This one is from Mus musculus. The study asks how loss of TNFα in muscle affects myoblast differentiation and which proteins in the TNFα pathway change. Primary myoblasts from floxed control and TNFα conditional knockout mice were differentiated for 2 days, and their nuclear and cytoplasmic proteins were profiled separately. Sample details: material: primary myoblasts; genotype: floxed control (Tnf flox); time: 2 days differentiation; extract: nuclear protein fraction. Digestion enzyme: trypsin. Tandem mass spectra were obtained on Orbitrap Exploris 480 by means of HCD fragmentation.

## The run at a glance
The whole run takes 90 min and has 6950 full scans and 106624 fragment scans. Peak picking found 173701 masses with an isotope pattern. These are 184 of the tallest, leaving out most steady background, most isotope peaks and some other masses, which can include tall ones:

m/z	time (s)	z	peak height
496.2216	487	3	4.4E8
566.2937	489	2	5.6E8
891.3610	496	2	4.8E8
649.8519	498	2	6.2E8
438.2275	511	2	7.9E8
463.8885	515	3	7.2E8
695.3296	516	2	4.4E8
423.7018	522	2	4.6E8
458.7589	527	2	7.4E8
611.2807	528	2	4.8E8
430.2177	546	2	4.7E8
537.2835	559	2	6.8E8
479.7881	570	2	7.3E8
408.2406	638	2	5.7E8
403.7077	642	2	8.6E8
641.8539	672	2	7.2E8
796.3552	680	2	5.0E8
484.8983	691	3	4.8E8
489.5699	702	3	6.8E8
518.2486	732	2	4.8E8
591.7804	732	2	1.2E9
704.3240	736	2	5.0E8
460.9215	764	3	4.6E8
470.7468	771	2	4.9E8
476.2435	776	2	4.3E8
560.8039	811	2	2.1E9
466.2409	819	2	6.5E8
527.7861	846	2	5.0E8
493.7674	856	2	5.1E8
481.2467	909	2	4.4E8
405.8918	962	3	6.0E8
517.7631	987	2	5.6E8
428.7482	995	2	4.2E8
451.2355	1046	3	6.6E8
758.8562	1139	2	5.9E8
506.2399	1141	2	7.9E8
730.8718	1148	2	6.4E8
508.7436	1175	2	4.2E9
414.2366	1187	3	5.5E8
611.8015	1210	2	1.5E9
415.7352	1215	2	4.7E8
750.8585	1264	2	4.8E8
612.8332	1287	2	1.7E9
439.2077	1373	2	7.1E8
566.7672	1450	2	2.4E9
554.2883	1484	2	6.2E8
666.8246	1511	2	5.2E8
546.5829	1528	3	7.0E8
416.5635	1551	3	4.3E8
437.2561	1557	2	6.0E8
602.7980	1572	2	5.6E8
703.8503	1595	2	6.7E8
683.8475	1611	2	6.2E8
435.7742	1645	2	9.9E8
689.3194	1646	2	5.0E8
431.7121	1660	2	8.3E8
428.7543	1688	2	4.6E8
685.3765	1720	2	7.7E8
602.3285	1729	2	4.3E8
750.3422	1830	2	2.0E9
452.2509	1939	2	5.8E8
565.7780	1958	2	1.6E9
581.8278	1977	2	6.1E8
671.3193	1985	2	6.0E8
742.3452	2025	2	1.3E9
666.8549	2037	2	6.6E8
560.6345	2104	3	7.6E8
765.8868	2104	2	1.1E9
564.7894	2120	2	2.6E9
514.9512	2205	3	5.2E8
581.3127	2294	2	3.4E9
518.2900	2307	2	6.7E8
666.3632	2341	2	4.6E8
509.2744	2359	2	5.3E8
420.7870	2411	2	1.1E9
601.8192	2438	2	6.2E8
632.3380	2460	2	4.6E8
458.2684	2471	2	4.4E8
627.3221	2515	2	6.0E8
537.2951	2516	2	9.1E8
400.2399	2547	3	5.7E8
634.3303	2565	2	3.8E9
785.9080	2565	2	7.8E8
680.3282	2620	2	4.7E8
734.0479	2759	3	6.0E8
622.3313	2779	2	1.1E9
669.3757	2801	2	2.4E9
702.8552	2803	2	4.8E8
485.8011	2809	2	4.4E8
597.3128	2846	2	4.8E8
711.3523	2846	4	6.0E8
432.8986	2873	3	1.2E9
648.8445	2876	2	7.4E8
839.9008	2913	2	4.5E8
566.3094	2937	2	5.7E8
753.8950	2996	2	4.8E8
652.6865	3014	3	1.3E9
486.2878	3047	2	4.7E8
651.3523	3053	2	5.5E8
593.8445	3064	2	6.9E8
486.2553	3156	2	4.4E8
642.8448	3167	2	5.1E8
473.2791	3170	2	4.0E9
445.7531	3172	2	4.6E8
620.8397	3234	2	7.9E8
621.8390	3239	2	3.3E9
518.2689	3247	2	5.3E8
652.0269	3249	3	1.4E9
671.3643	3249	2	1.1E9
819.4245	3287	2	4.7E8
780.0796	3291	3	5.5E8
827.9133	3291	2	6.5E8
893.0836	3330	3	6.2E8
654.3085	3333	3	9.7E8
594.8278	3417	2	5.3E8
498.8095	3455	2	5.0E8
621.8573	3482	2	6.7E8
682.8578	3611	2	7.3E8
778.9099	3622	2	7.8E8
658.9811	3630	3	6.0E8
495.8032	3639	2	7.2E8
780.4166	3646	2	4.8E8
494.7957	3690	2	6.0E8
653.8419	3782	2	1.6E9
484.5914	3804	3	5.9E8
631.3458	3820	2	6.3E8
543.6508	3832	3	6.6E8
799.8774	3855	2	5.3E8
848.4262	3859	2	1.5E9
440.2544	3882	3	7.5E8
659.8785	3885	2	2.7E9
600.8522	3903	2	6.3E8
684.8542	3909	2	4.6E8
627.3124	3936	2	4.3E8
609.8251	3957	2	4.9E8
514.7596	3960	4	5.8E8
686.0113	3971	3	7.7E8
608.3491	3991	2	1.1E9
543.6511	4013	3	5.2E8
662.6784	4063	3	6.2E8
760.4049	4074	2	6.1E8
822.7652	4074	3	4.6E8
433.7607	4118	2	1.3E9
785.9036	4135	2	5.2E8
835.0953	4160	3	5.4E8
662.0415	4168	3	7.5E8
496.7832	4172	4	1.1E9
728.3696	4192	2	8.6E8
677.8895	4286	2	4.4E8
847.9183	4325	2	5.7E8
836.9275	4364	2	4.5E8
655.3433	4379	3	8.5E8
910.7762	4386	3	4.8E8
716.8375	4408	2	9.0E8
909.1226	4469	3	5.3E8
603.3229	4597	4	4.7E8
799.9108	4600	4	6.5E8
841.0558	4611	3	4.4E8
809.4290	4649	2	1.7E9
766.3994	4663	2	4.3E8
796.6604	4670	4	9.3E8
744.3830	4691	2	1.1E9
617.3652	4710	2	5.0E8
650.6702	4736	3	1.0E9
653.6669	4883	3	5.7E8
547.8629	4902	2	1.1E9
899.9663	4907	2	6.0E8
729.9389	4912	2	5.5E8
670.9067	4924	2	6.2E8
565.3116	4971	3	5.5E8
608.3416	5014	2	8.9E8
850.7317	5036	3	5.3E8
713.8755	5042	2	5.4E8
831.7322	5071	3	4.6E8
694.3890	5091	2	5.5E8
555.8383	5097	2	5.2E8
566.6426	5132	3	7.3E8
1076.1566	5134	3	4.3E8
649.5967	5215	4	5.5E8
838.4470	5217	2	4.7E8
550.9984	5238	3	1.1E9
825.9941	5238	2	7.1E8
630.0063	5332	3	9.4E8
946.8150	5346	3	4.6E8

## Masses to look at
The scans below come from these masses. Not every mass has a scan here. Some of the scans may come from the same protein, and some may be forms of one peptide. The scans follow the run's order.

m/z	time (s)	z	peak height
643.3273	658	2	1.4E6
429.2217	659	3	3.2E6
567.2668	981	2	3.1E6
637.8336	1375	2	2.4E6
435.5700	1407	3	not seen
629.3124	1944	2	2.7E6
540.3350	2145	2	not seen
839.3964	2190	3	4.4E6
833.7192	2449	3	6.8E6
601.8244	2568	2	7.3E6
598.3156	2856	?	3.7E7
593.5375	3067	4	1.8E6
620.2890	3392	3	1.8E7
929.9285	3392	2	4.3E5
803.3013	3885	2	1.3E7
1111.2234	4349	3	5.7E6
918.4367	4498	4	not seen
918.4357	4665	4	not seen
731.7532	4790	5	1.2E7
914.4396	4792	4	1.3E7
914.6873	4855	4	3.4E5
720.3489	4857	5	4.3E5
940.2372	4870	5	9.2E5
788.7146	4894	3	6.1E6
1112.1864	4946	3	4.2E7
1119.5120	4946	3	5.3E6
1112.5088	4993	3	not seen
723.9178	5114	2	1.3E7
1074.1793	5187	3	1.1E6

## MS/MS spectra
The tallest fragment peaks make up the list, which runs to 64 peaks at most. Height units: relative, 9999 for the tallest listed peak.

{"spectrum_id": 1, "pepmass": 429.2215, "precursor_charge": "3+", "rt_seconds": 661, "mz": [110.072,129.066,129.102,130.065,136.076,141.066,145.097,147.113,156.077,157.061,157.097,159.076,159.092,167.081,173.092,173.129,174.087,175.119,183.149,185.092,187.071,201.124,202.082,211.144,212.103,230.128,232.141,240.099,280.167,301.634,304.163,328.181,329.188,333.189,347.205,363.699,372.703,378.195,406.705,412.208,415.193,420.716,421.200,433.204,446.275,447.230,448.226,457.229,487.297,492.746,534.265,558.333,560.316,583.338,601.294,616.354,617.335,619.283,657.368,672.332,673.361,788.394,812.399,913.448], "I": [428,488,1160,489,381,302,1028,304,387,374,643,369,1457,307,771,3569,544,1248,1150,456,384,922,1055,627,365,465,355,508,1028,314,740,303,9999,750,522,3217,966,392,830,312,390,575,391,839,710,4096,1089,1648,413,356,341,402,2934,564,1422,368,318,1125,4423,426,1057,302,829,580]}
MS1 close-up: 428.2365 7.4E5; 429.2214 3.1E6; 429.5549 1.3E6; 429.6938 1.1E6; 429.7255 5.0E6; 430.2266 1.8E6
Fragment annotation: y(3)-18 (329.188), a(2) (173.129), y(9)^2 (457.229), y(1) (175.119), y(9)-18^2 (448.226), b(2) (201.124), y(8)^2 (406.705), y(8) (812.399), y(4) (446.275), y(9) (913.448), y(5) (583.338), y(3) (347.205), imm H (110.072), y(7)^2 (378.195), y(10)^2 (492.746), y(11)-18^2 (534.265)
Sequence: SLTATGGN[Deamidated]HVTAR
Probability correct: 95%
Next best: none

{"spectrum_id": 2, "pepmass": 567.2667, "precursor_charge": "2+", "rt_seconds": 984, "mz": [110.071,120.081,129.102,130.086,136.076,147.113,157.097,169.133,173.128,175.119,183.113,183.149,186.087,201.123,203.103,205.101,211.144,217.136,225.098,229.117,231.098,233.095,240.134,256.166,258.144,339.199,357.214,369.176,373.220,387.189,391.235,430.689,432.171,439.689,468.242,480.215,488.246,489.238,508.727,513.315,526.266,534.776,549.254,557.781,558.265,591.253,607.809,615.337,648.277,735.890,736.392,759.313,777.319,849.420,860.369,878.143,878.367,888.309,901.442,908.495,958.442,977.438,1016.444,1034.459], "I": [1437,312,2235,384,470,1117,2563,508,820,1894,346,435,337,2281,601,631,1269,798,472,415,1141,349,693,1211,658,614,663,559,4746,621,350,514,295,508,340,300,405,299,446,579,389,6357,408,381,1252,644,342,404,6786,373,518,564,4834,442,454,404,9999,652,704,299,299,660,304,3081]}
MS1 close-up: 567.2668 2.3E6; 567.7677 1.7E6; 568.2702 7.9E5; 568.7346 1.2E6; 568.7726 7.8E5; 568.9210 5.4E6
Fragment annotation: y(8) (878.367), y(6) (648.277), y(7) (777.319), y(3) (373.220), y(10) (1034.459), b(2) (157.097), internal-VT (201.123), a(2) (129.102), y(1) (175.119), precursor-18^2 (558.265), b(3) (256.166), internal-TE (231.098), internal-VT-28 (173.128), internal-GVT-18 (240.134), b(4) (357.214), y(9) (977.438), internal-GVT (258.144), y(5) (591.253), internal-GVTE (387.189), b(4)-18 (339.199), internal-TE-28 (203.103), y(7)-18 (759.313), y(8)^2 (439.689), y(10)-18^2 (508.727), y(4) (488.246), internal-VT-18 (183.113), b(5)-18 (468.242), y(10)-18 (1016.444), y(9)-18^2 (480.215)
Sequence: VGVTEGCDPTR
Probability correct: 99%
Next best: none

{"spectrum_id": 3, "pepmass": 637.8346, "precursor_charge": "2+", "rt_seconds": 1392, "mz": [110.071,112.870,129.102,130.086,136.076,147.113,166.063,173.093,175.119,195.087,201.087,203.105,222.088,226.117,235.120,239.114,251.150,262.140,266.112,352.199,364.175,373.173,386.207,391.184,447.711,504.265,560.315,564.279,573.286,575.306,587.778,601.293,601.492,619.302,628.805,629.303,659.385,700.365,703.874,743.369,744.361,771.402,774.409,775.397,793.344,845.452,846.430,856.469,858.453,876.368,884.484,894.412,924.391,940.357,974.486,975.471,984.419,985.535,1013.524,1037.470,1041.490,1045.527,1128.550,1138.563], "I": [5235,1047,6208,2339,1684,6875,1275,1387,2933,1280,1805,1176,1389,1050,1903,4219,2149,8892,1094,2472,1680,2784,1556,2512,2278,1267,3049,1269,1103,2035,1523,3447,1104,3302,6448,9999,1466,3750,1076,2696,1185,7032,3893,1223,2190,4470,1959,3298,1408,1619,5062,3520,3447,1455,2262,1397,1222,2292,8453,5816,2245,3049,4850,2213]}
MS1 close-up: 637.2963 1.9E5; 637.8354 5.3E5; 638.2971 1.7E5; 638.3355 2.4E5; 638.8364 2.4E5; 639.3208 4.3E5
Fragment annotation: y(2) (262.140), b(9) (1013.524), b(7) (771.402), y(1) (147.113), y(1)-18 (129.102), b(8) (884.484), b(10) (1128.550), b(6) (700.365), b(5) (601.293), y(3)-18 (373.173), y(3) (391.184), y(1)-17 (130.086), y(9)-18 (985.535), y(5) (575.306), b(7)^2 (386.207), y(4) (504.265)
Sequence: RDTVEVALEDK
Probability correct: 99%
Next best: none
Further peaks fit a co-eluting peptide: ETAEADVASLNR (2+, m/z 638.31): y(1) (175.119), y(5) (560.315), y(6) (659.385), y(7) (774.409), y(8) (845.452), y(9) (974.486), y(10) (1045.527)

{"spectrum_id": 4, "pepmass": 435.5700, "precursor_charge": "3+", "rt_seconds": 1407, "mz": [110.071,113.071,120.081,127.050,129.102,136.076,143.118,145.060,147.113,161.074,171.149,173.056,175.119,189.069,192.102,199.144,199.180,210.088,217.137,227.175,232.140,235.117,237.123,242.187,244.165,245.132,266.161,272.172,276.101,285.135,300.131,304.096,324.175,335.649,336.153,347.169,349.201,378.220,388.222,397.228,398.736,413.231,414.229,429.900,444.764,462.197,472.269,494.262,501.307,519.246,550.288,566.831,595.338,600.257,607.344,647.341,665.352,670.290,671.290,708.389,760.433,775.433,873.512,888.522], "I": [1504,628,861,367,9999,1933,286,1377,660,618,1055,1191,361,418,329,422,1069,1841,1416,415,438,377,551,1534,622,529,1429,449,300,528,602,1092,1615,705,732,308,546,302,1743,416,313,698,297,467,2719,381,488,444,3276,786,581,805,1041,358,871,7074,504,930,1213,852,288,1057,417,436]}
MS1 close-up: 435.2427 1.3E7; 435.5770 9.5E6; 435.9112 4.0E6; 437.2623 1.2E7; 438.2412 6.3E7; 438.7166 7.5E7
Fragment annotation: no ion series assigned
Sequence: unknown

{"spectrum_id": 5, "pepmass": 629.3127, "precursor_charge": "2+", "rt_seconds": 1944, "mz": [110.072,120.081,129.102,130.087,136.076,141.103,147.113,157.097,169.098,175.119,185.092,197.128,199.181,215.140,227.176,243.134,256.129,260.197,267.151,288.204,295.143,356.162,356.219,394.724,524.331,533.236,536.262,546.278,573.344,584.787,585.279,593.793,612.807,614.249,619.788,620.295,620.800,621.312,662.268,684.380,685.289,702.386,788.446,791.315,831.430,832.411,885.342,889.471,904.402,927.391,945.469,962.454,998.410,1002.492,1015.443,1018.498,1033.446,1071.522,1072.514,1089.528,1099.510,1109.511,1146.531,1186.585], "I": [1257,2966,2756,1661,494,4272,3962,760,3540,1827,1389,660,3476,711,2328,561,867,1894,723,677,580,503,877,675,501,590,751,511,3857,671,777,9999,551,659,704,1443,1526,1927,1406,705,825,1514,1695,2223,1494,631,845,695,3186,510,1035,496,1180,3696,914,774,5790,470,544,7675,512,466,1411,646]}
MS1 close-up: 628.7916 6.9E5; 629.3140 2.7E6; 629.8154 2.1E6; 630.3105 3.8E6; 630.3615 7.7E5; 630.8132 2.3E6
Fragment annotation: y(11)^2 (593.793), y(10) (1089.528), a(2) (141.103), y(1) (147.113), y(5) (573.344), y(9) (1002.492), b(2) (169.098), internal-LL-28 (199.181), y(1)-18 (129.102), internal-LL (227.176), y(2) (260.197), y(1)-17 (130.087), precursor-17^2 (620.800), y(6) (702.386), y(7) (831.430), internal-PS (185.092), y(8) (945.469), b(3) (256.129), b(9) (885.342), y(11)-17^2 (585.279), internal-PS-28 (157.097), y(10)-18^2 (536.262), y(6)-18 (684.380), y(11)-18^2 (584.787), y(11) (1186.585), b(4)-18 (295.143), y(10)-18 (1071.522)
Sequence: APSGNEEPCLLK
Probability correct: 99%
Next best: none

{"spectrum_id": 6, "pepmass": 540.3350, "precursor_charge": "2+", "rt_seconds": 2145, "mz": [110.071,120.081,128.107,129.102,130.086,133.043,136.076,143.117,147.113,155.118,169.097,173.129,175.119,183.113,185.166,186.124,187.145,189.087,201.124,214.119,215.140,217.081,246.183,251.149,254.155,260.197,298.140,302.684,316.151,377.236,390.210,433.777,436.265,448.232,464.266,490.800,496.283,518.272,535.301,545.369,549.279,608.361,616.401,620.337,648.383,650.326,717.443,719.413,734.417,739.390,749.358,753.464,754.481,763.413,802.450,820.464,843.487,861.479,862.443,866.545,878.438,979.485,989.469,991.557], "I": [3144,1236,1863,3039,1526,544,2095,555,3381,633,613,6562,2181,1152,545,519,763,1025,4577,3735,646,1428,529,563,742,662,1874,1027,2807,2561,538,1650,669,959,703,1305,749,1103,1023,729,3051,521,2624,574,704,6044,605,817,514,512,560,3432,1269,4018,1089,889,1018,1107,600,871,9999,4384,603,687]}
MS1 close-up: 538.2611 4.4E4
Fragment annotation: b(2) (214.119), y(7) (753.464), y(1) (147.113), imm H (110.071), y(1)-18 (129.102), y(6) (616.401), y(7)^2 (377.236), y(8)^2 (433.777), y(1)-17 (130.086), y(9)^2 (490.800), b(5)-17 (518.272), b(8)-18 (802.450), b(5) (535.301), b(8) (820.464), y(8) (866.545), b(7) (719.413), y(5) (545.369), b(6) (648.383), b(4) (464.266), a(4) (436.265), y(2) (260.197), a(2) (186.124)
Sequence: VNIHAIATLK
Probability correct: 99%
Next best: none
Further peaks fit a co-eluting peptide: VTDLTTSWR (2+, m/z 539.78): y(1) (175.119), b(2) (201.124), b(3) (316.151), y(3) (448.232), y(4) (549.279), y(5) (650.326), y(6) (763.413), y(7) (878.438), y(8) (979.485)

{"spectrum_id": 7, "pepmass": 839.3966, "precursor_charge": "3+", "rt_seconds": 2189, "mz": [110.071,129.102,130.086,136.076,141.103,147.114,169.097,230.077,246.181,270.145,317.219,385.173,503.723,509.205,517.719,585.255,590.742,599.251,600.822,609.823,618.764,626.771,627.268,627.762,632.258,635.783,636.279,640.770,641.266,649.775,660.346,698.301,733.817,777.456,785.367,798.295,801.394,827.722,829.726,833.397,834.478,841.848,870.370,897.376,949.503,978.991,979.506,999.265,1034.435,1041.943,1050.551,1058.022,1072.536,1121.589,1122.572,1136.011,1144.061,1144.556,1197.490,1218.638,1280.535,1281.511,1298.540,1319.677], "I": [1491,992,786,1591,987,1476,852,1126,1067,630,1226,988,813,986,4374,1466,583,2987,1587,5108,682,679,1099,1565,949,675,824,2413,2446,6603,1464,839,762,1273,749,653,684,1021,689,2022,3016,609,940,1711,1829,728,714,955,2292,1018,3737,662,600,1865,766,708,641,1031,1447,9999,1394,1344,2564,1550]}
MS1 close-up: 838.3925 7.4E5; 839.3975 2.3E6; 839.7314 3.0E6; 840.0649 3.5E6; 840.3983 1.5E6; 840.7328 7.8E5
Fragment annotation: y(12) (1218.638), b(12)^2 (649.775), y(12)^2 (609.823), b(10)^2 (517.719), y(10) (1050.551), y(8) (834.478), b(11)^2 (599.251), b(12) (1298.540), b(12)-17^2 (641.266), b(12)-18^2 (640.770), b(10) (1034.435), precursor-18^3 (833.397), y(11) (1121.589), y(9) (949.503), b(9) (897.376), imm Y (136.076), y(12)-18^2 (600.822), y(13) (1319.677), imm H (110.071), y(1) (147.114), y(13)^2 (660.346), b(11) (1197.490), b(12)-18 (1280.535), b(12)-17 (1281.511), y(7) (777.456), y(3) (317.219), b(2) (230.077), y(2) (246.181), y(22)^2 13C (1144.556), b(20)-18^2 (1041.943), y(1)-18 (129.102), internal-PATD (385.173), internal-PA-28 (141.103), b(10)-17^2 (509.205), b(17)^2 (870.370), internal-PA (169.097), b(13)^2 (698.301), y(1)-17 (130.086), b(14)^2 (733.817), y(18)^2 (978.991), b(22)^2 (1136.011), y(15)-18^2 (801.394), y(20)^2 (1058.022), b(8) (798.295), y(22)^2 (1144.061), internal-TPA (270.145), b(16)^2 (841.848), b(11)-17^2 (590.742)
Sequence: DNGDGTHTVHYTPATDGPYTVAVK
Probability correct: 99%
Next best: none

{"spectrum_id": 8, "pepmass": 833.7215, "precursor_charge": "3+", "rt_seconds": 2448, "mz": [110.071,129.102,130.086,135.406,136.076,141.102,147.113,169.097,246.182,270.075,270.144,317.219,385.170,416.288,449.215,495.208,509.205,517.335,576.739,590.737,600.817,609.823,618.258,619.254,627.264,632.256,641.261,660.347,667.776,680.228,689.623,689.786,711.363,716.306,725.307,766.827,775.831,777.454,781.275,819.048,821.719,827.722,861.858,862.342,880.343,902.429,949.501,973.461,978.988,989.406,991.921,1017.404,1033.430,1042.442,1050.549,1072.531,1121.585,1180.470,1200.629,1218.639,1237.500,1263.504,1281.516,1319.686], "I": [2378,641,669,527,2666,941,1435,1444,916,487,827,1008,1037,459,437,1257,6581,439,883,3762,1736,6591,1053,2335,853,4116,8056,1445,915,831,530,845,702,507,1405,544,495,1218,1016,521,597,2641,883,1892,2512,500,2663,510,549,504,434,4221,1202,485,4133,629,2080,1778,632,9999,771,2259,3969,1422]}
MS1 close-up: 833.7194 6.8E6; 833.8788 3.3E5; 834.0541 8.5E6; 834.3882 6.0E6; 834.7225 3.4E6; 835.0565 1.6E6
Relative to scan 7, this peptide measures about 17.03 Da lighter. Recurring here: scan 7's y(9), y(10), y(11), y(12), y(12)^2, y(13), y(13)^2 and y(18)^2. Shifted by that mass, divided by the ion's charge: scan 7's b(8) to 781.275, b(9) to 880.343, b(10) to 1017.404, b(10)^2 to 509.205, b(11) to 1180.470.
Fragment annotation: y(12) (1218.639), b(12)^2 (641.261), y(12)^2 (609.823), b(10)^2 (509.205), b(10) (1017.404), y(10) (1050.549), b(12)-18^2 (632.256), b(12) (1281.516), b(11)^2 (590.737), imm Y (136.076), y(9) (949.501), precursor-18^3 (827.722), b(9) (880.343), imm H (110.071), b(12)-18 (1263.504), y(11) (1121.585), b(9)-18 (862.342), b(11) (1180.470), y(12)-18^2 (600.817), y(13)^2 (660.347), internal-PA (169.097), y(1) (147.113), y(13) (1319.686), b(14)^2 (725.307), y(7) (777.454), b(20)-18^2 (1033.430), internal-PATD (385.170), b(8) (781.275), y(3) (317.219), internal-PA-28 (141.102), y(2) (246.182), b(17)^2 (861.858), b(13)^2 (689.786), b(7) (680.228), internal-TPA (270.144), y(1)-17 (130.086), y(1)-18 (129.102), y(12)-18 (1200.629), y(18)^2 (978.988), b(15)-18^2 (766.827), b(14)-18^2 (716.306), a(10) (989.406), b(15)^2 (775.831), b(3) (270.075), b(20)^2 (1042.442), y(4) (416.288), y(5) (517.335), b(19)^2 (991.921)
Sequence: DN[Ammonia-loss]GDGTHTVHYTPATDGPYTVAVK
Probability correct: 70%
Next best: other (30%)

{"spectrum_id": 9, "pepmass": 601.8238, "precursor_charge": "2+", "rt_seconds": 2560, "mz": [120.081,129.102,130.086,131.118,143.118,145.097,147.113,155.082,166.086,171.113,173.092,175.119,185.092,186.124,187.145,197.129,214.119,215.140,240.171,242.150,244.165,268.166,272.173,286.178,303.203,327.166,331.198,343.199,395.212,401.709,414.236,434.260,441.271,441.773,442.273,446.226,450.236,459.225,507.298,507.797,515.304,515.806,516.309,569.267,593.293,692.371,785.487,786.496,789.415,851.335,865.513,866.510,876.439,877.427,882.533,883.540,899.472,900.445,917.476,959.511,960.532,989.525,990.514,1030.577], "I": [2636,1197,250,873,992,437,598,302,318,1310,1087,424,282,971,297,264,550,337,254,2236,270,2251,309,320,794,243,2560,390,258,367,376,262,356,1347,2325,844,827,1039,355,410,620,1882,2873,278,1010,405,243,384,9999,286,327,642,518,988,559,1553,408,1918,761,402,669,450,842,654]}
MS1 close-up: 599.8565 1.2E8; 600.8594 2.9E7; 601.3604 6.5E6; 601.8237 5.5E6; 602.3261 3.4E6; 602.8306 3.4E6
Fragment annotation: y(7) (789.415), imm F (120.081), y(3) (331.198), b(3)-18 (268.166), internal-IQ (242.150), y(8)-17 (900.445), y(1)-18 (129.102), b(2) (173.092), internal-PVFD (459.225), y(5) (593.293), y(4) (446.226), y(8)-18^2 (450.236), y(8) (917.476), y(1) (147.113), a(2) (145.097), y(8)-18 (899.472), y(6) (692.371), internal-TIQ (343.199), b(4) (414.236), internal-TI (215.140), b(3) (286.178), b(2)-18 (155.082), internal-TI-28 (187.145), internal-PS (185.092), internal-PV (197.129), y(7)^2 (395.212), y(1)-17 (130.086)
Sequence: ATIQPVFDPSK
Probability correct: 99%
Next best: none

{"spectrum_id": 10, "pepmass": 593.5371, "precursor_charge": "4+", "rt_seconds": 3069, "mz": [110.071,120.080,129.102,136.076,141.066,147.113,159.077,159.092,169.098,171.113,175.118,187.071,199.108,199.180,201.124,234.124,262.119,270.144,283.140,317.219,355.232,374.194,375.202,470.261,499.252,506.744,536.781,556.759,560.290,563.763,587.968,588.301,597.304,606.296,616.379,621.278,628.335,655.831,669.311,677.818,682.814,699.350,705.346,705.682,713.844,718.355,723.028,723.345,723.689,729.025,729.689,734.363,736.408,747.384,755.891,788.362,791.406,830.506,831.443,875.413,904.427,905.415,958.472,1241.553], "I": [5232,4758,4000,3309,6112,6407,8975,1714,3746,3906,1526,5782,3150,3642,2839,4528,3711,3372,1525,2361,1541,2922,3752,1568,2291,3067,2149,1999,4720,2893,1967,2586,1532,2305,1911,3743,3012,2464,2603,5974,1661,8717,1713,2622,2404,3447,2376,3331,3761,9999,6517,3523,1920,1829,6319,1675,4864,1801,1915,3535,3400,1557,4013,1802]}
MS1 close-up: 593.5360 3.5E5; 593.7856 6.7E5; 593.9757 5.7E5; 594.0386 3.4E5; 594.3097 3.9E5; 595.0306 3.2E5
Fragment annotation: y(18)^3 (729.025), a(2) (159.077), y(1) (147.113), y(11)^2 (677.818), b(2) (187.071), imm H (110.071), imm F (120.080), y(1)-18 (129.102), y(10)^2 (621.278), y(7) (875.413), y(12)^2 (734.363), b(8) (904.427), imm Y (136.076), y(8)^2 (506.744), y(9)^2 (563.763), y(17)^3 13C (705.682), y(11)-17^2 (669.311), y(10) (1241.553), y(17)^3 (705.346)
Sequence: GEAVRDFEIIDNHDYSYTVK
Probability correct: 90%
Next best: none

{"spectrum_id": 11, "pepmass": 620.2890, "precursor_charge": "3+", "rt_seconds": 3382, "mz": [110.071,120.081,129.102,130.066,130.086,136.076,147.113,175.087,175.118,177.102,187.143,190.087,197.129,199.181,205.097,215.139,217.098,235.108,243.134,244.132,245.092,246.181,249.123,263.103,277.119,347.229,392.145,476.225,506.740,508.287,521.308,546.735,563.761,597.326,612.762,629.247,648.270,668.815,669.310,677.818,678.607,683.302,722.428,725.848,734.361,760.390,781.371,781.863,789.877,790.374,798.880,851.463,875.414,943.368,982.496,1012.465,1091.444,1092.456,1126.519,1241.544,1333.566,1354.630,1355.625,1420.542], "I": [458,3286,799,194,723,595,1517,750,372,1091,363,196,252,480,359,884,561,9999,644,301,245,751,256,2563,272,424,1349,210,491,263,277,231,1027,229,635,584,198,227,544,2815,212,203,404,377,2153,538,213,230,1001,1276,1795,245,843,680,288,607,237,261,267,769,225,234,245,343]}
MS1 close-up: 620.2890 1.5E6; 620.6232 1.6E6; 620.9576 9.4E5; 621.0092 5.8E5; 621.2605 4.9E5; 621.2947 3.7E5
Compared with scan 10, this peptide measures about 512.27 Da lighter. Shared peaks include that scan's y(1), y(7), y(8)^2, y(9)^2, y(10), y(11)^2 and y(12)^2. Shifted by that mass: scan 10's b(8) to 392.145 (b(3) here).
Fragment annotation: a(2) (235.108), imm F (120.081), y(11)^2 (677.818), b(2) (263.103), y(12)^2 (734.361), y(13)^2 (798.880), y(1) (147.113), b(3) (392.145), y(13)-17^2 (790.374), y(9)^2 (563.761), y(13)-18^2 (789.877), internal-EI-28 (215.139), y(7) (875.414), y(1)-18 (129.102), y(10) (1241.544), y(2) (246.181), y(1)-17 (130.086), internal-EI (243.134), y(10)-17^2 (612.762), y(8) (1012.465), imm Y (136.076), y(11)-17^2 (669.310), y(6) (760.390), y(8)^2 (506.740), imm H (110.071), y(3) (347.229), y(12)-17^2 (725.848), internal-FE (277.119), y(9) (1126.519), internal-FE-28 (249.123), y(11) 13C (1355.625), b(2)-18 (245.092), y(11) (1354.630), y(5) (597.326), y(11)-18^2 (668.815)
Sequence: DFEIIDNHDYSYTVK
Probability correct: 99%
Next best: none

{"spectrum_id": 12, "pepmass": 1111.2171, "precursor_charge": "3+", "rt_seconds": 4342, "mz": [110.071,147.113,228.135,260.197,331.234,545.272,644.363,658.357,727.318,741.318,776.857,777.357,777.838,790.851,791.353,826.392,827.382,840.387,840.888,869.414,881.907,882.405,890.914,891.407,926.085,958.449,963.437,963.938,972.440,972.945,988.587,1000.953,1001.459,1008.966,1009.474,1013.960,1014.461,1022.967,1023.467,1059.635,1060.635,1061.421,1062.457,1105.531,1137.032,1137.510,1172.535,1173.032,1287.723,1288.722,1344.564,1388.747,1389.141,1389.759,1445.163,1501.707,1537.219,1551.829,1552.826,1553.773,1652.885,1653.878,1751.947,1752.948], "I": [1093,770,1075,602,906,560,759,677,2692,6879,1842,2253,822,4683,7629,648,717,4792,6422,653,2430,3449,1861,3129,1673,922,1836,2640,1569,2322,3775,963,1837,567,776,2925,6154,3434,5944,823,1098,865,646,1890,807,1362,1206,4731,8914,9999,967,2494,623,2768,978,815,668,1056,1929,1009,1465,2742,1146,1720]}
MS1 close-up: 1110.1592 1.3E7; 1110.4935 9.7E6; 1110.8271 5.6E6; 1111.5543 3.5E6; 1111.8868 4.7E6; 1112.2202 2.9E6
Fragment annotation: y(12) 13C (1288.722), y(12) (1287.723), b(13)^2 13C (791.353), b(12)^2 (741.318), b(14)^2 13C (840.888), b(17)-17^2 (1014.461), b(17)^2 13C (1023.467), b(14)^2 (840.387), b(13)^2 (790.851), y(9) (988.587), b(15)-17^2 (882.405), b(17)^2 (1022.967), b(17)-18^2 (1013.960), y(15) 13C (1653.878), b(16)-17^2 (963.938), b(15)-18^2 (881.907), b(16)^2 13C (972.945), y(14) 13C (1552.826), precursor-17^3 (1105.531), b(15)^2 (890.914), b(16)-18^2 (963.437), y(16) 13C (1752.948), b(16)^2 (972.440), y(15) (1652.885), b(20)^2 (1172.535), y(16) (1751.947), imm H (110.071), b(2) (228.135), y(14) (1551.829), b(11) (1344.564), y(3) (331.234), y(10) (1059.635), y(1) (147.113), y(12)^2 (644.363), internal-PGNYLI (658.357), y(2) (260.197), internal-PGNYL (545.272)
Sequence: VQLDC[Carbamidomethyl]REC[Carbamidomethyl]PEGHVVTYTPMAPGNYLIAIK
Probability correct: 90%
Next best: none

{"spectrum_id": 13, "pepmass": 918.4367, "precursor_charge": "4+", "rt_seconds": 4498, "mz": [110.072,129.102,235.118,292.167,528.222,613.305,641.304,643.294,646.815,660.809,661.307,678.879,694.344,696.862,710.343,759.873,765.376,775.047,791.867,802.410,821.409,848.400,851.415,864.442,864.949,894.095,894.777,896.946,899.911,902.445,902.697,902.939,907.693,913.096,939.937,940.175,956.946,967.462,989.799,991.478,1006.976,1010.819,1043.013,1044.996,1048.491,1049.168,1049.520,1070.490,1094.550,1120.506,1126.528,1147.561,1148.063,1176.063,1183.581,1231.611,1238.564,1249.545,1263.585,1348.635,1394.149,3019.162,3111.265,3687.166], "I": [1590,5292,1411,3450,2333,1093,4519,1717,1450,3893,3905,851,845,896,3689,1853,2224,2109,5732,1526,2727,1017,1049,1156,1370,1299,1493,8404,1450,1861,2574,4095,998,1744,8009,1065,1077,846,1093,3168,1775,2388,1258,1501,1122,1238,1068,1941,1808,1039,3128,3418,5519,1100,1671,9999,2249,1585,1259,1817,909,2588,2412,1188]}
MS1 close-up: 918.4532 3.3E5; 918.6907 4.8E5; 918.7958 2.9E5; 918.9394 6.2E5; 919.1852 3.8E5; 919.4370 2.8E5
Fragment annotation: y(15)^2 (896.946), b(17)^2 (939.937), y(13)^2 (791.867), b(6) (641.304), b(12)^2 13C (661.307), b(12)^2 (660.809), b(13)^2 (710.343), y(8) (991.478), y(19)^2 (1126.528), y(26)^3 (1010.819), b(5) (528.222), b(21)^3 (775.047), y(13)-64^2 (759.873), y(11) (1348.635), imm H (110.072), y(10) (1249.545), b(15)^2 (802.410), b(19)^2 (1044.996), internal-PH (235.118), b(24)^3 (894.095), y(27)^3 (1048.491), y(20)^2 (1176.063), a(6) (613.305), y(9) (1120.506), y(14)^2 (848.400), y(5) (694.344)
Sequence: FGGEHIPNSPFHVLAC[Carbamidomethyl]DPLPHVEEPAEM[Oxidation]LQMR
Probability correct: 45%
Next best: FGGEHIPNSPFHVLAC[Carbamidomethyl]DPLPHVEEPAEMLQM[Oxidation]R (40%)
These differ only in where the modification sits.

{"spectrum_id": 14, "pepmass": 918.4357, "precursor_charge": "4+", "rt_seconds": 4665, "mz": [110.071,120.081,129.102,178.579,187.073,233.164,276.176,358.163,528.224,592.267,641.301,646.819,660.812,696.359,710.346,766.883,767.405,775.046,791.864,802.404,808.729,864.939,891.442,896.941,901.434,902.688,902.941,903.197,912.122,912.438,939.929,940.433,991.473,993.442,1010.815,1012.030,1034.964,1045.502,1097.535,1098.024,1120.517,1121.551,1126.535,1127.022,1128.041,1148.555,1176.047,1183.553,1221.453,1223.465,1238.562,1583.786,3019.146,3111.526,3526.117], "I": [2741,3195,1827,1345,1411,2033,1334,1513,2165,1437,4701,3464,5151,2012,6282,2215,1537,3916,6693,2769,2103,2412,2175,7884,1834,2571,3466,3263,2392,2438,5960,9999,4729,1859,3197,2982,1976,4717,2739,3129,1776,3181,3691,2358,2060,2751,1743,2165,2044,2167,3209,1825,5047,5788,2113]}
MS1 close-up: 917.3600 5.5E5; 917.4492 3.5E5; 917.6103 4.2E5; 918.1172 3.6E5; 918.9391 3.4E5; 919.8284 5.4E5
Fragment annotation: y(24)^3 (940.433), y(15)^2 (896.941), y(13)^2 (791.864), b(13)^2 (710.346), b(17)^2 (939.929), b(12)^2 (660.812), y(8) (991.473), b(6) (641.301), b(21)^3 (775.046), y(19)^2 (1126.535), y(26)^3 (1010.815), imm F (120.081), b(15)^2 (802.404), imm H (110.071), y(15)-64^2 (864.939), b(14)^2 (766.883), b(5) (528.224), b(11) (1183.553), y(9) (1120.517), y(20)^2 (1176.047), internal-VEE (358.163), internal-GE (187.073)
Sequence: FGGEHIPNSPFHVLAC[Carbamidomethyl]DPLPHVEEPAEM[Oxidation]LQMR
Probability correct: 55%
Next best: FGGEHIPNSPFHVLAC[Carbamidomethyl]DPLPHVEEPAEMLQM[Oxidation]R (35%)
These differ only in where the modification sits.

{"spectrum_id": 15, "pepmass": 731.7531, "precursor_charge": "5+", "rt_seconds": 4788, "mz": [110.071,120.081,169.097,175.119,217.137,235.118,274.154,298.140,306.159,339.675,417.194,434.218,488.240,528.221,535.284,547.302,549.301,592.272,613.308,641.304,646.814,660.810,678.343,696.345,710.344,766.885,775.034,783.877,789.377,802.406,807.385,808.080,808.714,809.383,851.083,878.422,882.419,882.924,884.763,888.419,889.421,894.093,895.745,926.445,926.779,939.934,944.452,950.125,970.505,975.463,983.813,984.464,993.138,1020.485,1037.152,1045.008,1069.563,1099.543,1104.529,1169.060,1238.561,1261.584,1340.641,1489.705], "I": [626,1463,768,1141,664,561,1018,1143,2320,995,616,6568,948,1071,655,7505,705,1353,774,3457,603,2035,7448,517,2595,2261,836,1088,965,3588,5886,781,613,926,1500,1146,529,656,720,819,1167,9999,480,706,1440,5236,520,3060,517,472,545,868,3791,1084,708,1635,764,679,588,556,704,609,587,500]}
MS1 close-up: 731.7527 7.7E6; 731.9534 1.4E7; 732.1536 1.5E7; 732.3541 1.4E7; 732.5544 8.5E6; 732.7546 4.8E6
Fragment annotation: b(24)^3 (894.093), y(4) (547.302), y(5) (678.343), y(3) (434.218), y(6) (807.385), b(17)^2 (939.934), b(27)^3 (993.138), b(15)^2 (802.406), b(6) (641.304), b(26)^3 (950.125), b(13)^2 (710.344), y(2) (306.159), b(14)^2 (766.885), b(12)^2 (660.810), b(19)^2 (1045.008), b(23)^3 (851.083), imm F (120.081), b(25)^3 13C (926.779), internal-PHVEE (592.272), y(7) (878.422), internal-EPA (298.140), y(1) (175.119), y(13)^2 (783.877), b(5) (528.221), y(4)^2 (274.154), y(5)^2 (339.675), y(6)-18 (789.377), y(8)^2 (488.240), b(21)^3 (775.034), a(6) (613.308), internal-PA (169.097), b(25)^3 (926.445), b(16)^2 13C (882.924), imm H (110.071), y(3)-17 (417.194), b(24)^2 (1340.641), internal-PH (235.118), b(16)^2 (882.419)
Sequence: FGGEHIPNSPFHVLAC[Carbamidomethyl]DPLPHVEEPAEMLQMR
Probability correct: 99%
Next best: none

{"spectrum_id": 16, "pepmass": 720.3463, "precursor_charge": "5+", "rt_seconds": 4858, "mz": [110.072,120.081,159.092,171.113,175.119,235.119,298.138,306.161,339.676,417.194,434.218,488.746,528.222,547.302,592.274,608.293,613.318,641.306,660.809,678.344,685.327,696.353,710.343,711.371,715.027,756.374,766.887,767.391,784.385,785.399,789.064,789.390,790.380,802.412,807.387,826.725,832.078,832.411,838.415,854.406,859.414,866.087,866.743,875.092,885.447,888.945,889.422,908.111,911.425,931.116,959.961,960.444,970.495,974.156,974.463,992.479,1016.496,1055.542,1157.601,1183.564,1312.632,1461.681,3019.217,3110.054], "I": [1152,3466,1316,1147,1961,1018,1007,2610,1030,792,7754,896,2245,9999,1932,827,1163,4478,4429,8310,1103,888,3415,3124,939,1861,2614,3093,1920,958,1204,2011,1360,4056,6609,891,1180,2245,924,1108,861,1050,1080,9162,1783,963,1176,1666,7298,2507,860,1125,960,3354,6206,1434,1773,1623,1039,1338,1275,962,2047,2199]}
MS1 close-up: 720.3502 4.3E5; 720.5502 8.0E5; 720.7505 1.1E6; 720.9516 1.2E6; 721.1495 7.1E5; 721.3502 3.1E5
Against scan 15, the neutral mass is about 57.03 Da lighter. The peaks in common include scan 15's b(15)^2, y(1), y(2), y(3), y(4), y(5), y(5)^2 and y(6). Moved by the same mass, divided by the ion's charge: scan 15's b(17)^2 to 911.425, b(19)^2 to 1016.496, b(23)^3 to 832.078, b(24)^3 to 875.092, b(26)^3 to 931.116.
Fragment annotation: y(4) (547.302), b(24)^3 (875.092), y(5) (678.344), y(3) (434.218), b(17)^2 (911.425), y(6) (807.387), b(6) (641.306), b(12)^2 (660.809), b(15)^2 (802.412), imm F (120.081), b(13)^2 (710.343), b(14)^2 13C (767.391), b(14)^2 (766.887), y(2) (306.161), b(26)^3 (931.116), b(5) (528.222), b(23)^3 13C (832.411), y(1) (175.119), b(11)^2 (592.274), b(19)^2 (1016.496), b(11) (1183.564), b(22)^3 (789.064), b(23)^3 (832.078), imm H (110.072), y(5)^2 (339.676), internal-PH (235.119), internal-EPA (298.138), y(15)^2 (888.945), b(18)^2 (959.961), y(3)-17 (417.194)
Sequence: FGGEHIPNSPFHVLACDPLPHVEEPAEMLQMR
Probability correct: 99%
Next best: none

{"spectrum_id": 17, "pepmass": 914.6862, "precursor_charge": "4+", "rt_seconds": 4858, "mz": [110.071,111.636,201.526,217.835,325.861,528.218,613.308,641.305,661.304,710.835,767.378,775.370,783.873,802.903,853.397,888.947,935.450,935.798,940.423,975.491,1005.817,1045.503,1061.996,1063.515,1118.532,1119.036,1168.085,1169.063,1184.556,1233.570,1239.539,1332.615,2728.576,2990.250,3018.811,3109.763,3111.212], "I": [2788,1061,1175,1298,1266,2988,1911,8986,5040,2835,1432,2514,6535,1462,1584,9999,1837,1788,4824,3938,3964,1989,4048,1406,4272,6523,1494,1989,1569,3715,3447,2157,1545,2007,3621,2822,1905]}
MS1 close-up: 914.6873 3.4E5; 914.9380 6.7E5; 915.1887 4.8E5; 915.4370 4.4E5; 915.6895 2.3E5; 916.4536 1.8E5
Compared with scan 15, the neutral mass is about 0.99 Da heavier. Shared peaks include that scan's b(5), b(6) and y(13)^2. Shifted by that mass, divided by the ion's charge: scan 15's b(12)^2 to 661.304, b(13)^2 to 710.835, b(14)^2 to 767.378, b(15)^2 to 802.903, b(19)^2 to 1045.503.
Fragment annotation: y(15)^2 (888.947), b(6) (641.305), y(13)^2 (783.873), y(19)^2 13C (1119.036), b(12)^2 (661.304), b(9) (940.423), y(19)^2 (1118.532), y(18)^2 (1061.996), y(26)^3 (1005.817), y(8) (975.491), y(10) (1233.570), b(5) (528.218), b(13)^2 (710.835), imm H (110.071), b(21)^3 (775.370), y(11) (1332.615), b(19)^2 (1045.503), b(8) (853.397), b(11) (1184.556), y(20)^2 (1168.085), b(15)^2 (802.903), b(14)^2 (767.378)
Sequence: FGGEHIPN[Deamidated]SPFHVLAC[Carbamidomethyl]DPLPHVEEPAEMLQMR
Probability correct: 85%
Next best: other (15%)

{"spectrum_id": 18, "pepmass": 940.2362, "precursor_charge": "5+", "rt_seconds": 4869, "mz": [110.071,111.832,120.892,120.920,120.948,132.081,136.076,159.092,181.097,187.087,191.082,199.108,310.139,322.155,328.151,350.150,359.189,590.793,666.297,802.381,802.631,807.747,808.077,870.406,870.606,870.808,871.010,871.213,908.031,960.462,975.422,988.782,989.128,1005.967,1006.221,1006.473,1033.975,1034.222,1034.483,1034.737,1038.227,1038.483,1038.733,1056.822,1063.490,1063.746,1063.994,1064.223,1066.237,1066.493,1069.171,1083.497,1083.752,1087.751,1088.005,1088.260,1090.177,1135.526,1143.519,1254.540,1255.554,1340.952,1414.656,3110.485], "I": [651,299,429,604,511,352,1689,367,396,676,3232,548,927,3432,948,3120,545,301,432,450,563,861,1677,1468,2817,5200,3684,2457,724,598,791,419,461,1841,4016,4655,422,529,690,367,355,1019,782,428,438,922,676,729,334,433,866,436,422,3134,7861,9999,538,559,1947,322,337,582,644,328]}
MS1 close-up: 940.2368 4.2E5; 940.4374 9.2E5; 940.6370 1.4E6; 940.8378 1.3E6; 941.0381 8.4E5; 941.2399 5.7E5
Fragment annotation: y(38)^5 13C2 (870.808), y(38)^5 13C3 (871.010), a(2) (322.155), b(2) (350.150), y(38)^5 13C (870.606), y(10) (1143.519), imm Y (136.076), y(21)^3 13C (808.077), y(38)^5 (870.406), y(21)^3 (807.747), y(8) (975.422), imm H (110.071), y(35)^3 (1340.952), y(29)^3 (1135.526), y(3) (359.189), y(5) (666.297), y(27)^3 (1056.822), imm W (159.092), y(11)-17 13C (1255.554), y(11)-17 (1254.540)
Sequence: YWPTEPGEYAVHVIC[Carbamidomethyl]DDEDIRDSPFIAHIQPAPPDC[Carbamidomethyl]FPDK
Probability correct: 60%
Next best: other (40%)

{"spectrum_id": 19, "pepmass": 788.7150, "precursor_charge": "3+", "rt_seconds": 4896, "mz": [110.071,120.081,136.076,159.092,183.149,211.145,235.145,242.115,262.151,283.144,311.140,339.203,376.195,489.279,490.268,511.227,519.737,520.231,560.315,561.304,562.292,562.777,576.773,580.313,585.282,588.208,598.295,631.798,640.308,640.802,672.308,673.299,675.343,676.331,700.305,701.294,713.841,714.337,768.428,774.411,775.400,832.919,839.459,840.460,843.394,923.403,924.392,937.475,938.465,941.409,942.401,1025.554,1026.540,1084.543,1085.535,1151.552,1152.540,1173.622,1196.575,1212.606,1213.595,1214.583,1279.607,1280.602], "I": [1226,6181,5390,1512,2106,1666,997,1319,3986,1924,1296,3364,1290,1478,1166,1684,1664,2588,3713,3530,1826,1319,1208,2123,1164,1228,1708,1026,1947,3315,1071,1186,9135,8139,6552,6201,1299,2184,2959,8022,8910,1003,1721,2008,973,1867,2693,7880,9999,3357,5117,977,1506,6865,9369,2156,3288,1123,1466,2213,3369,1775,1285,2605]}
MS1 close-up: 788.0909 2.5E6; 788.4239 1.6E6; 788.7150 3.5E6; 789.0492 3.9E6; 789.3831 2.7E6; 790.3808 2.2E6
Fragment annotation: y(6) (675.343), y(14)-17^2 (775.400), y(7) (774.411), y(8) (937.475), y(9) (1084.543), b(6) (701.294), imm F (120.081), imm Y (136.076), b(9) (942.401), y(2) (262.151), y(5) (560.315), internal-PLQ (339.203), b(12)^2 (640.802), b(11) (1152.540), b(9)-18 (924.392), b(12) (1280.602), b(10)^2 (520.231), y(10) (1212.606), b(13)^2 (714.337), internal-PGSPLQ (580.313), internal-IP-28 (183.149), internal-FY-28 (283.144), y(10)-17^2 (598.295), b(10)-18^2 (511.227), internal-IP (211.145), y(4) (489.279), internal-PGS (242.115), internal-FY (311.140), y(3) (376.195), b(5) (588.208), imm H (110.071), b(11)^2 (576.773), a(6) (673.299), b(12)-18^2 (631.798)
Sequence: YDGN[Deamidated]HIPGSPLQFYVDAINSR
Probability correct: 90%
Next best: none

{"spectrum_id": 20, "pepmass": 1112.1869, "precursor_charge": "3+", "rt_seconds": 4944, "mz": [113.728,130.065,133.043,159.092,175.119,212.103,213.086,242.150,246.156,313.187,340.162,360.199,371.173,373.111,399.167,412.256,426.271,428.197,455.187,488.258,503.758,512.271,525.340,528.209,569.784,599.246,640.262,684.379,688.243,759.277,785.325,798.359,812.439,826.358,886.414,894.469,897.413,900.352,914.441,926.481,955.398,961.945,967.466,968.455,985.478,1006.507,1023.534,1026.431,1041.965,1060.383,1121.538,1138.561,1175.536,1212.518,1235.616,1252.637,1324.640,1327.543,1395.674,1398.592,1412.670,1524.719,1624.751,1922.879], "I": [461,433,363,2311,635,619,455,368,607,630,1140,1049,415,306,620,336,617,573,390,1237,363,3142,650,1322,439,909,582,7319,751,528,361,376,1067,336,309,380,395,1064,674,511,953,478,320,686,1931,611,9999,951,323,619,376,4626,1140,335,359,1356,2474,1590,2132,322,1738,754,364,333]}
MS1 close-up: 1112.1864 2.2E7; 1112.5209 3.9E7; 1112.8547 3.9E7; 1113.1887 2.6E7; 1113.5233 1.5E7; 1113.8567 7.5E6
Fragment annotation: y(9) (1023.534), y(6) (684.379), y(10) (1138.561), y(9)^2 (512.271), y(11) (1324.640), imm W (159.092), y(12) (1395.674), b(10) (985.478), b(14) (1412.670), b(13) (1252.637), internal-PDWE (528.209), y(4) (488.258), internal-PNQ (340.162), y(20)^2 (1175.536), y(7) (812.439), y(3) (360.199), internal-PDWEA (599.246), y(13) (1524.719), b(10)-17 (968.455), b(9) (914.441), b(6) (525.340), y(1) (175.119), b(4) (313.187), internal-PDW (399.167), internal-PN (212.103), b(5) (426.271), y(9)-17 (1006.507), y(2) (246.156), internal-PGLC[Carbamidomethyl] (428.197), y(8) (926.481), y(16)^2 (961.945), internal-PD (213.086), y(10)^2 (569.784), internal-LC[Carbamidomethyl]P (371.173), b(9)-17 (897.413), internal-DPNQ (455.187), b(12)-18 (1121.538), b(3) (242.150), b(16) (1624.751), imm C(cam) (133.043), y(9)-17^2 (503.758), internal-PDWEAW (785.325), b(13)-17 (1235.616), y(16) (1922.879), y(17)^2 (1041.965), b(10)-18 (967.466)
Sequence: ALGALVDNC[Carbamidomethyl]APGLC[Carbamidomethyl]PDWEAWDPNQPVQNAR
Probability correct: 99%
Next best: none

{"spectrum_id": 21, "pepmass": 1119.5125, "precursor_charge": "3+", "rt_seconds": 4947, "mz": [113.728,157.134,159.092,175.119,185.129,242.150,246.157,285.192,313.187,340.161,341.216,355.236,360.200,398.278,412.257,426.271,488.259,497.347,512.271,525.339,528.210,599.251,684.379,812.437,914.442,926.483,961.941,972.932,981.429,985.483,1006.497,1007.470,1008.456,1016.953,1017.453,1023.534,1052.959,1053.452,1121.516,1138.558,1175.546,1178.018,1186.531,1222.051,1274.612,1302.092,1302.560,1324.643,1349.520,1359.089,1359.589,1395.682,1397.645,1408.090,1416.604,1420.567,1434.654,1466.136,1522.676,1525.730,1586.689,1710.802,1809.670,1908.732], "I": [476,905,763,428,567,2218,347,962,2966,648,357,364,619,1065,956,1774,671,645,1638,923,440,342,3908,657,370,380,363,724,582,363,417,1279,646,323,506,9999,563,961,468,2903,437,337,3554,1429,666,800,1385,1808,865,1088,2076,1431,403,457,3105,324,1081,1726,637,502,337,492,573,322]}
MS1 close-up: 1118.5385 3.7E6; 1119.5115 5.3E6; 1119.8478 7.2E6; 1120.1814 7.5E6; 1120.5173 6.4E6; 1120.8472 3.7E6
Against scan 20, the neutral mass is about 21.98 Da heavier. Recurring here: that scan's y(6), y(7), y(8), y(9), y(9)^2, y(10), y(11) and y(12). Shifted by that mass, divided by the ion's charge: that scan's y(16)^2 to 972.932, y(17)^2 to 1052.959, y(20)^2 to 1186.531.
Fragment annotation: y(9) (1023.534), y(6) (684.379), y(20)^2 (1186.531), y(24)^2 (1416.604), b(4) (313.187), y(10) (1138.558), b(3) (242.150), y(23)^2 13C (1359.589), y(11) (1324.643), b(5) (426.271), y(25)^2 (1466.136), y(9)^2 (512.271), y(12) (1395.682), y(21)^2 (1222.051), y(23)^2 (1359.089), a(5) (398.278), a(4) (285.192), y(17)^2 13C (1053.452), b(6) (525.339), a(2) (157.134), imm W (159.092), y(16)^2 (972.932), y(4) (488.259), y(7) (812.437), internal-PNQ (340.161), a(6) (497.347), y(26)^2 (1522.676), y(3) (360.200), b(2) (185.129), y(17)^2 (1052.959), y(14) (1710.802), y(24)-17^2 (1408.090), y(1) (175.119), y(8) (926.483), b(9) (914.442), internal-LGAL (355.236), b(10) (985.483), internal-GALV (341.216), y(2) (246.157), y(20)-17^2 (1178.018)
Sequence: ALGALVDNC[Carbamidomethyl]APGLC[Carbamidomethyl]PDWEAWDPNQPVQNAR with a sodium ion in place of a proton (+21.982 Da); the site is not settled
Probability correct: 90%
Next best: none

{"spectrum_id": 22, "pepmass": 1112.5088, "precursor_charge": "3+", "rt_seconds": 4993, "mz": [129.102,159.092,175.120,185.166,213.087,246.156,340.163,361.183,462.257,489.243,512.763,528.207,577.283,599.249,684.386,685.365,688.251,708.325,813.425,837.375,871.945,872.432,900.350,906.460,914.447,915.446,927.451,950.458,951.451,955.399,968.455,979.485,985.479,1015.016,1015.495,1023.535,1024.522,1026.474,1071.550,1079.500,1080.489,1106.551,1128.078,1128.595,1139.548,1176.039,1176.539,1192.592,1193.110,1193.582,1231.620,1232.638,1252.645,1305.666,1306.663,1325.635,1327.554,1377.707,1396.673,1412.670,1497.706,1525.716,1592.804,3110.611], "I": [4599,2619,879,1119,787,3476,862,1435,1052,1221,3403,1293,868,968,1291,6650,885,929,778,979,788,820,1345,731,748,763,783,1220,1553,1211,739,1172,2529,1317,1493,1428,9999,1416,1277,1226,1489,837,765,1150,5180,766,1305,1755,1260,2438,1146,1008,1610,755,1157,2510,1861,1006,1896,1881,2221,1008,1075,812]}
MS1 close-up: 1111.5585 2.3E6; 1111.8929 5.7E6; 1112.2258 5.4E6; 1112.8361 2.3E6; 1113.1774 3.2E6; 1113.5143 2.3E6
Compared with scan 20, this peptide measures about 0.97 Da heavier. Shared peaks include scan 20's b(9), b(10), b(13), b(14), y(1) and y(2). Shifted by that mass, divided by the ion's charge: that scan's y(8) to 927.451, y(9) to 1024.522, y(9)^2 to 512.763, y(11) to 1325.635, y(13) to 1525.716.
Fragment annotation: y(9) (1024.522), y(6) (685.365), b(12) (1139.548), y(2) (246.156), y(9)^2 (512.763), imm W (159.092), b(10) (985.479), y(11) (1325.635), y(12) (1396.673), b(14) (1412.670), b(13) (1252.645), y(3) (361.183), y(20)^2 13C (1176.539), internal-PDWE (528.207), y(4) (489.243), y(13) (1525.716), internal-PDWEA (599.249), y(1) (175.120), internal-PNQ (340.163), internal-PD (213.087), y(8) (927.451), y(7) (813.425), y(20)^2 (1176.039), b(9) 13C (915.446), b(9) (914.447), b(10)-17 (968.455)
Sequence: ALGALVDNC[Carbamidomethyl]APGLC[Carbamidomethyl]PDWEAWDPNQPVQN[Deamidated]AR
Probability correct: 99%
Next best: none

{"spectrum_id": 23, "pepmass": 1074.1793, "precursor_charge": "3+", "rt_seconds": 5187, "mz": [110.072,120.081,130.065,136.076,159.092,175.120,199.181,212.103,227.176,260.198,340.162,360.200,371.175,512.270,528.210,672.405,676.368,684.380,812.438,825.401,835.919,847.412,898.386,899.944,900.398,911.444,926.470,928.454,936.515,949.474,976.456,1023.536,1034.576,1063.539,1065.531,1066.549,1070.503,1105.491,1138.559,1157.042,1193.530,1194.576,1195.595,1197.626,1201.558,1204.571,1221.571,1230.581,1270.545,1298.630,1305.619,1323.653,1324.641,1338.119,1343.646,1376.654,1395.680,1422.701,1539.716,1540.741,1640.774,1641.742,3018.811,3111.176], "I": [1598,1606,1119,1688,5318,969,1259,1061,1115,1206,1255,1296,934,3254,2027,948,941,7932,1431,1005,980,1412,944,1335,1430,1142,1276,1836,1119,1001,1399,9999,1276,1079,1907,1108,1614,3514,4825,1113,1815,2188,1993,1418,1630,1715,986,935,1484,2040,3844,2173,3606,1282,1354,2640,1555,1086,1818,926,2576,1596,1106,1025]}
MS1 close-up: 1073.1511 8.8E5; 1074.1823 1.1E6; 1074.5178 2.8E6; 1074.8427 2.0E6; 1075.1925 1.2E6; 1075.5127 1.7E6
Against scan 20, the neutral mass is about 114.02 Da lighter. Shared peaks include scan 20's y(3), y(6), y(7), y(8), y(9), y(9)^2, y(10) and y(11). Shifted by that mass: scan 20's b(14) to 1298.630.
Fragment annotation: y(9) (1023.536), y(6) (684.380), imm W (159.092), y(10) (1138.559), y(11) (1324.641), y(9)^2 (512.270), b(14) (1298.630), internal-PDWE (528.210), b(10) (928.454), b(15) (1395.680), y(7) (812.438), y(3) (360.200), y(8) (926.470), internal-PNQ (340.162), internal-PN (212.103), y(1) (175.120), internal-PGLC (371.175)
Sequence: ALGALVDNCAPGLCPDWEAWDPNQPVQNAR
Probability correct: 90%
Next best: none

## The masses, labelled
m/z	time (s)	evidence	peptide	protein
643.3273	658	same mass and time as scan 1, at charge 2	SLTATGGN[Deamidated]HVTAR	Flnc
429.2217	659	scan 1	SLTATGGN[Deamidated]HVTAR	Flnc
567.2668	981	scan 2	VGVTEGCDPTR	Flnc
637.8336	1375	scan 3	RDTVEVALEDK	Flnc
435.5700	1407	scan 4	unknown	-
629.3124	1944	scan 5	APSGNEEPCLLK	Flnc
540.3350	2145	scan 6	VNIHAIATLK	Lrrc40
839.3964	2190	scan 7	DNGDGTHTVHYTPATDGPYTVAVK	Flnc
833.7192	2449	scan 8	DN[Ammonia-loss]GDGTHTVHYTPATDGPYTVAVK (uncertain)	Flnc, if the peptide is right
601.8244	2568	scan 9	ATIQPVFDPSK	Flnc
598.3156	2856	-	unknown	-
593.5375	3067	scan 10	GEAVRDFEIIDNHDYSYTVK	Flnc
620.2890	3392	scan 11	DFEIIDNHDYSYTVK	Flnc
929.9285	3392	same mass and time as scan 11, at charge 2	DFEIIDNHDYSYTVK	Flnc
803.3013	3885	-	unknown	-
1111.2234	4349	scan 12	VQLDC[Carbamidomethyl]REC[Carbamidomethyl]PEGHVVTYTPMAPGNYLIAIK	Flnc
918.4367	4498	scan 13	FGGEHIPNSPFHVLAC[Carbamidomethyl]DPLPHVEEPAEM[Oxidation]LQMR (site uncertain)	Flnc
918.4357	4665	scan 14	FGGEHIPNSPFHVLAC[Carbamidomethyl]DPLPHVEEPAEM[Oxidation]LQMR (site uncertain)	Flnc
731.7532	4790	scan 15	FGGEHIPNSPFHVLAC[Carbamidomethyl]DPLPHVEEPAEMLQMR	Flnc
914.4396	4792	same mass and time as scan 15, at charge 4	FGGEHIPNSPFHVLAC[Carbamidomethyl]DPLPHVEEPAEMLQMR	Flnc
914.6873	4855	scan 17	FGGEHIPN[Deamidated]SPFHVLAC[Carbamidomethyl]DPLPHVEEPAEMLQMR	Flnc
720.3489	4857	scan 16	FGGEHIPNSPFHVLACDPLPHVEEPAEMLQMR	Flnc
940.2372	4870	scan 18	YWPTEPGEYAVHVIC[Carbamidomethyl]DDEDIRDSPFIAHIQPAPPDC[Carbamidomethyl]FPDK (uncertain)	Flnc, if the peptide is right
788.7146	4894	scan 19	YDGN[Deamidated]HIPGSPLQFYVDAINSR	Flnc
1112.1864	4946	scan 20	ALGALVDNC[Carbamidomethyl]APGLC[Carbamidomethyl]PDWEAWDPNQPVQNAR	Flnc
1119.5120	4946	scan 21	ALGALVDNC[Carbamidomethyl]APGLC[Carbamidomethyl]PDWEAWDPNQPVQNAR with a sodium ion in place of a proton (+21.982 Da); the site is not settled	Flnc
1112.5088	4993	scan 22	ALGALVDNC[Carbamidomethyl]APGLC[Carbamidomethyl]PDWEAWDPNQPVQN[Deamidated]AR	Flnc
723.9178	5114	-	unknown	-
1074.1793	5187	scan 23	ALGALVDNCAPGLCPDWEAWDPNQPVQNAR	Flnc

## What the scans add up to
- Scans 1, 2, 3, 5, 7, 9, 10, 11, 12, 13, 14, 15, 16, 17, 19, 20, 21, 22 and 23: 12 peptides of Filamin-C (Flnc, Q8VHX6). These scans cover residues 191-220, 422-432, 913-932, 1148-1158, 1280-1292, 1343-1353, 1496-1519, 1721-1752, 1841-1861, 1984-1995 and 2549-2577 of its 2726 residues. Scans 8 and 18 may belong here too.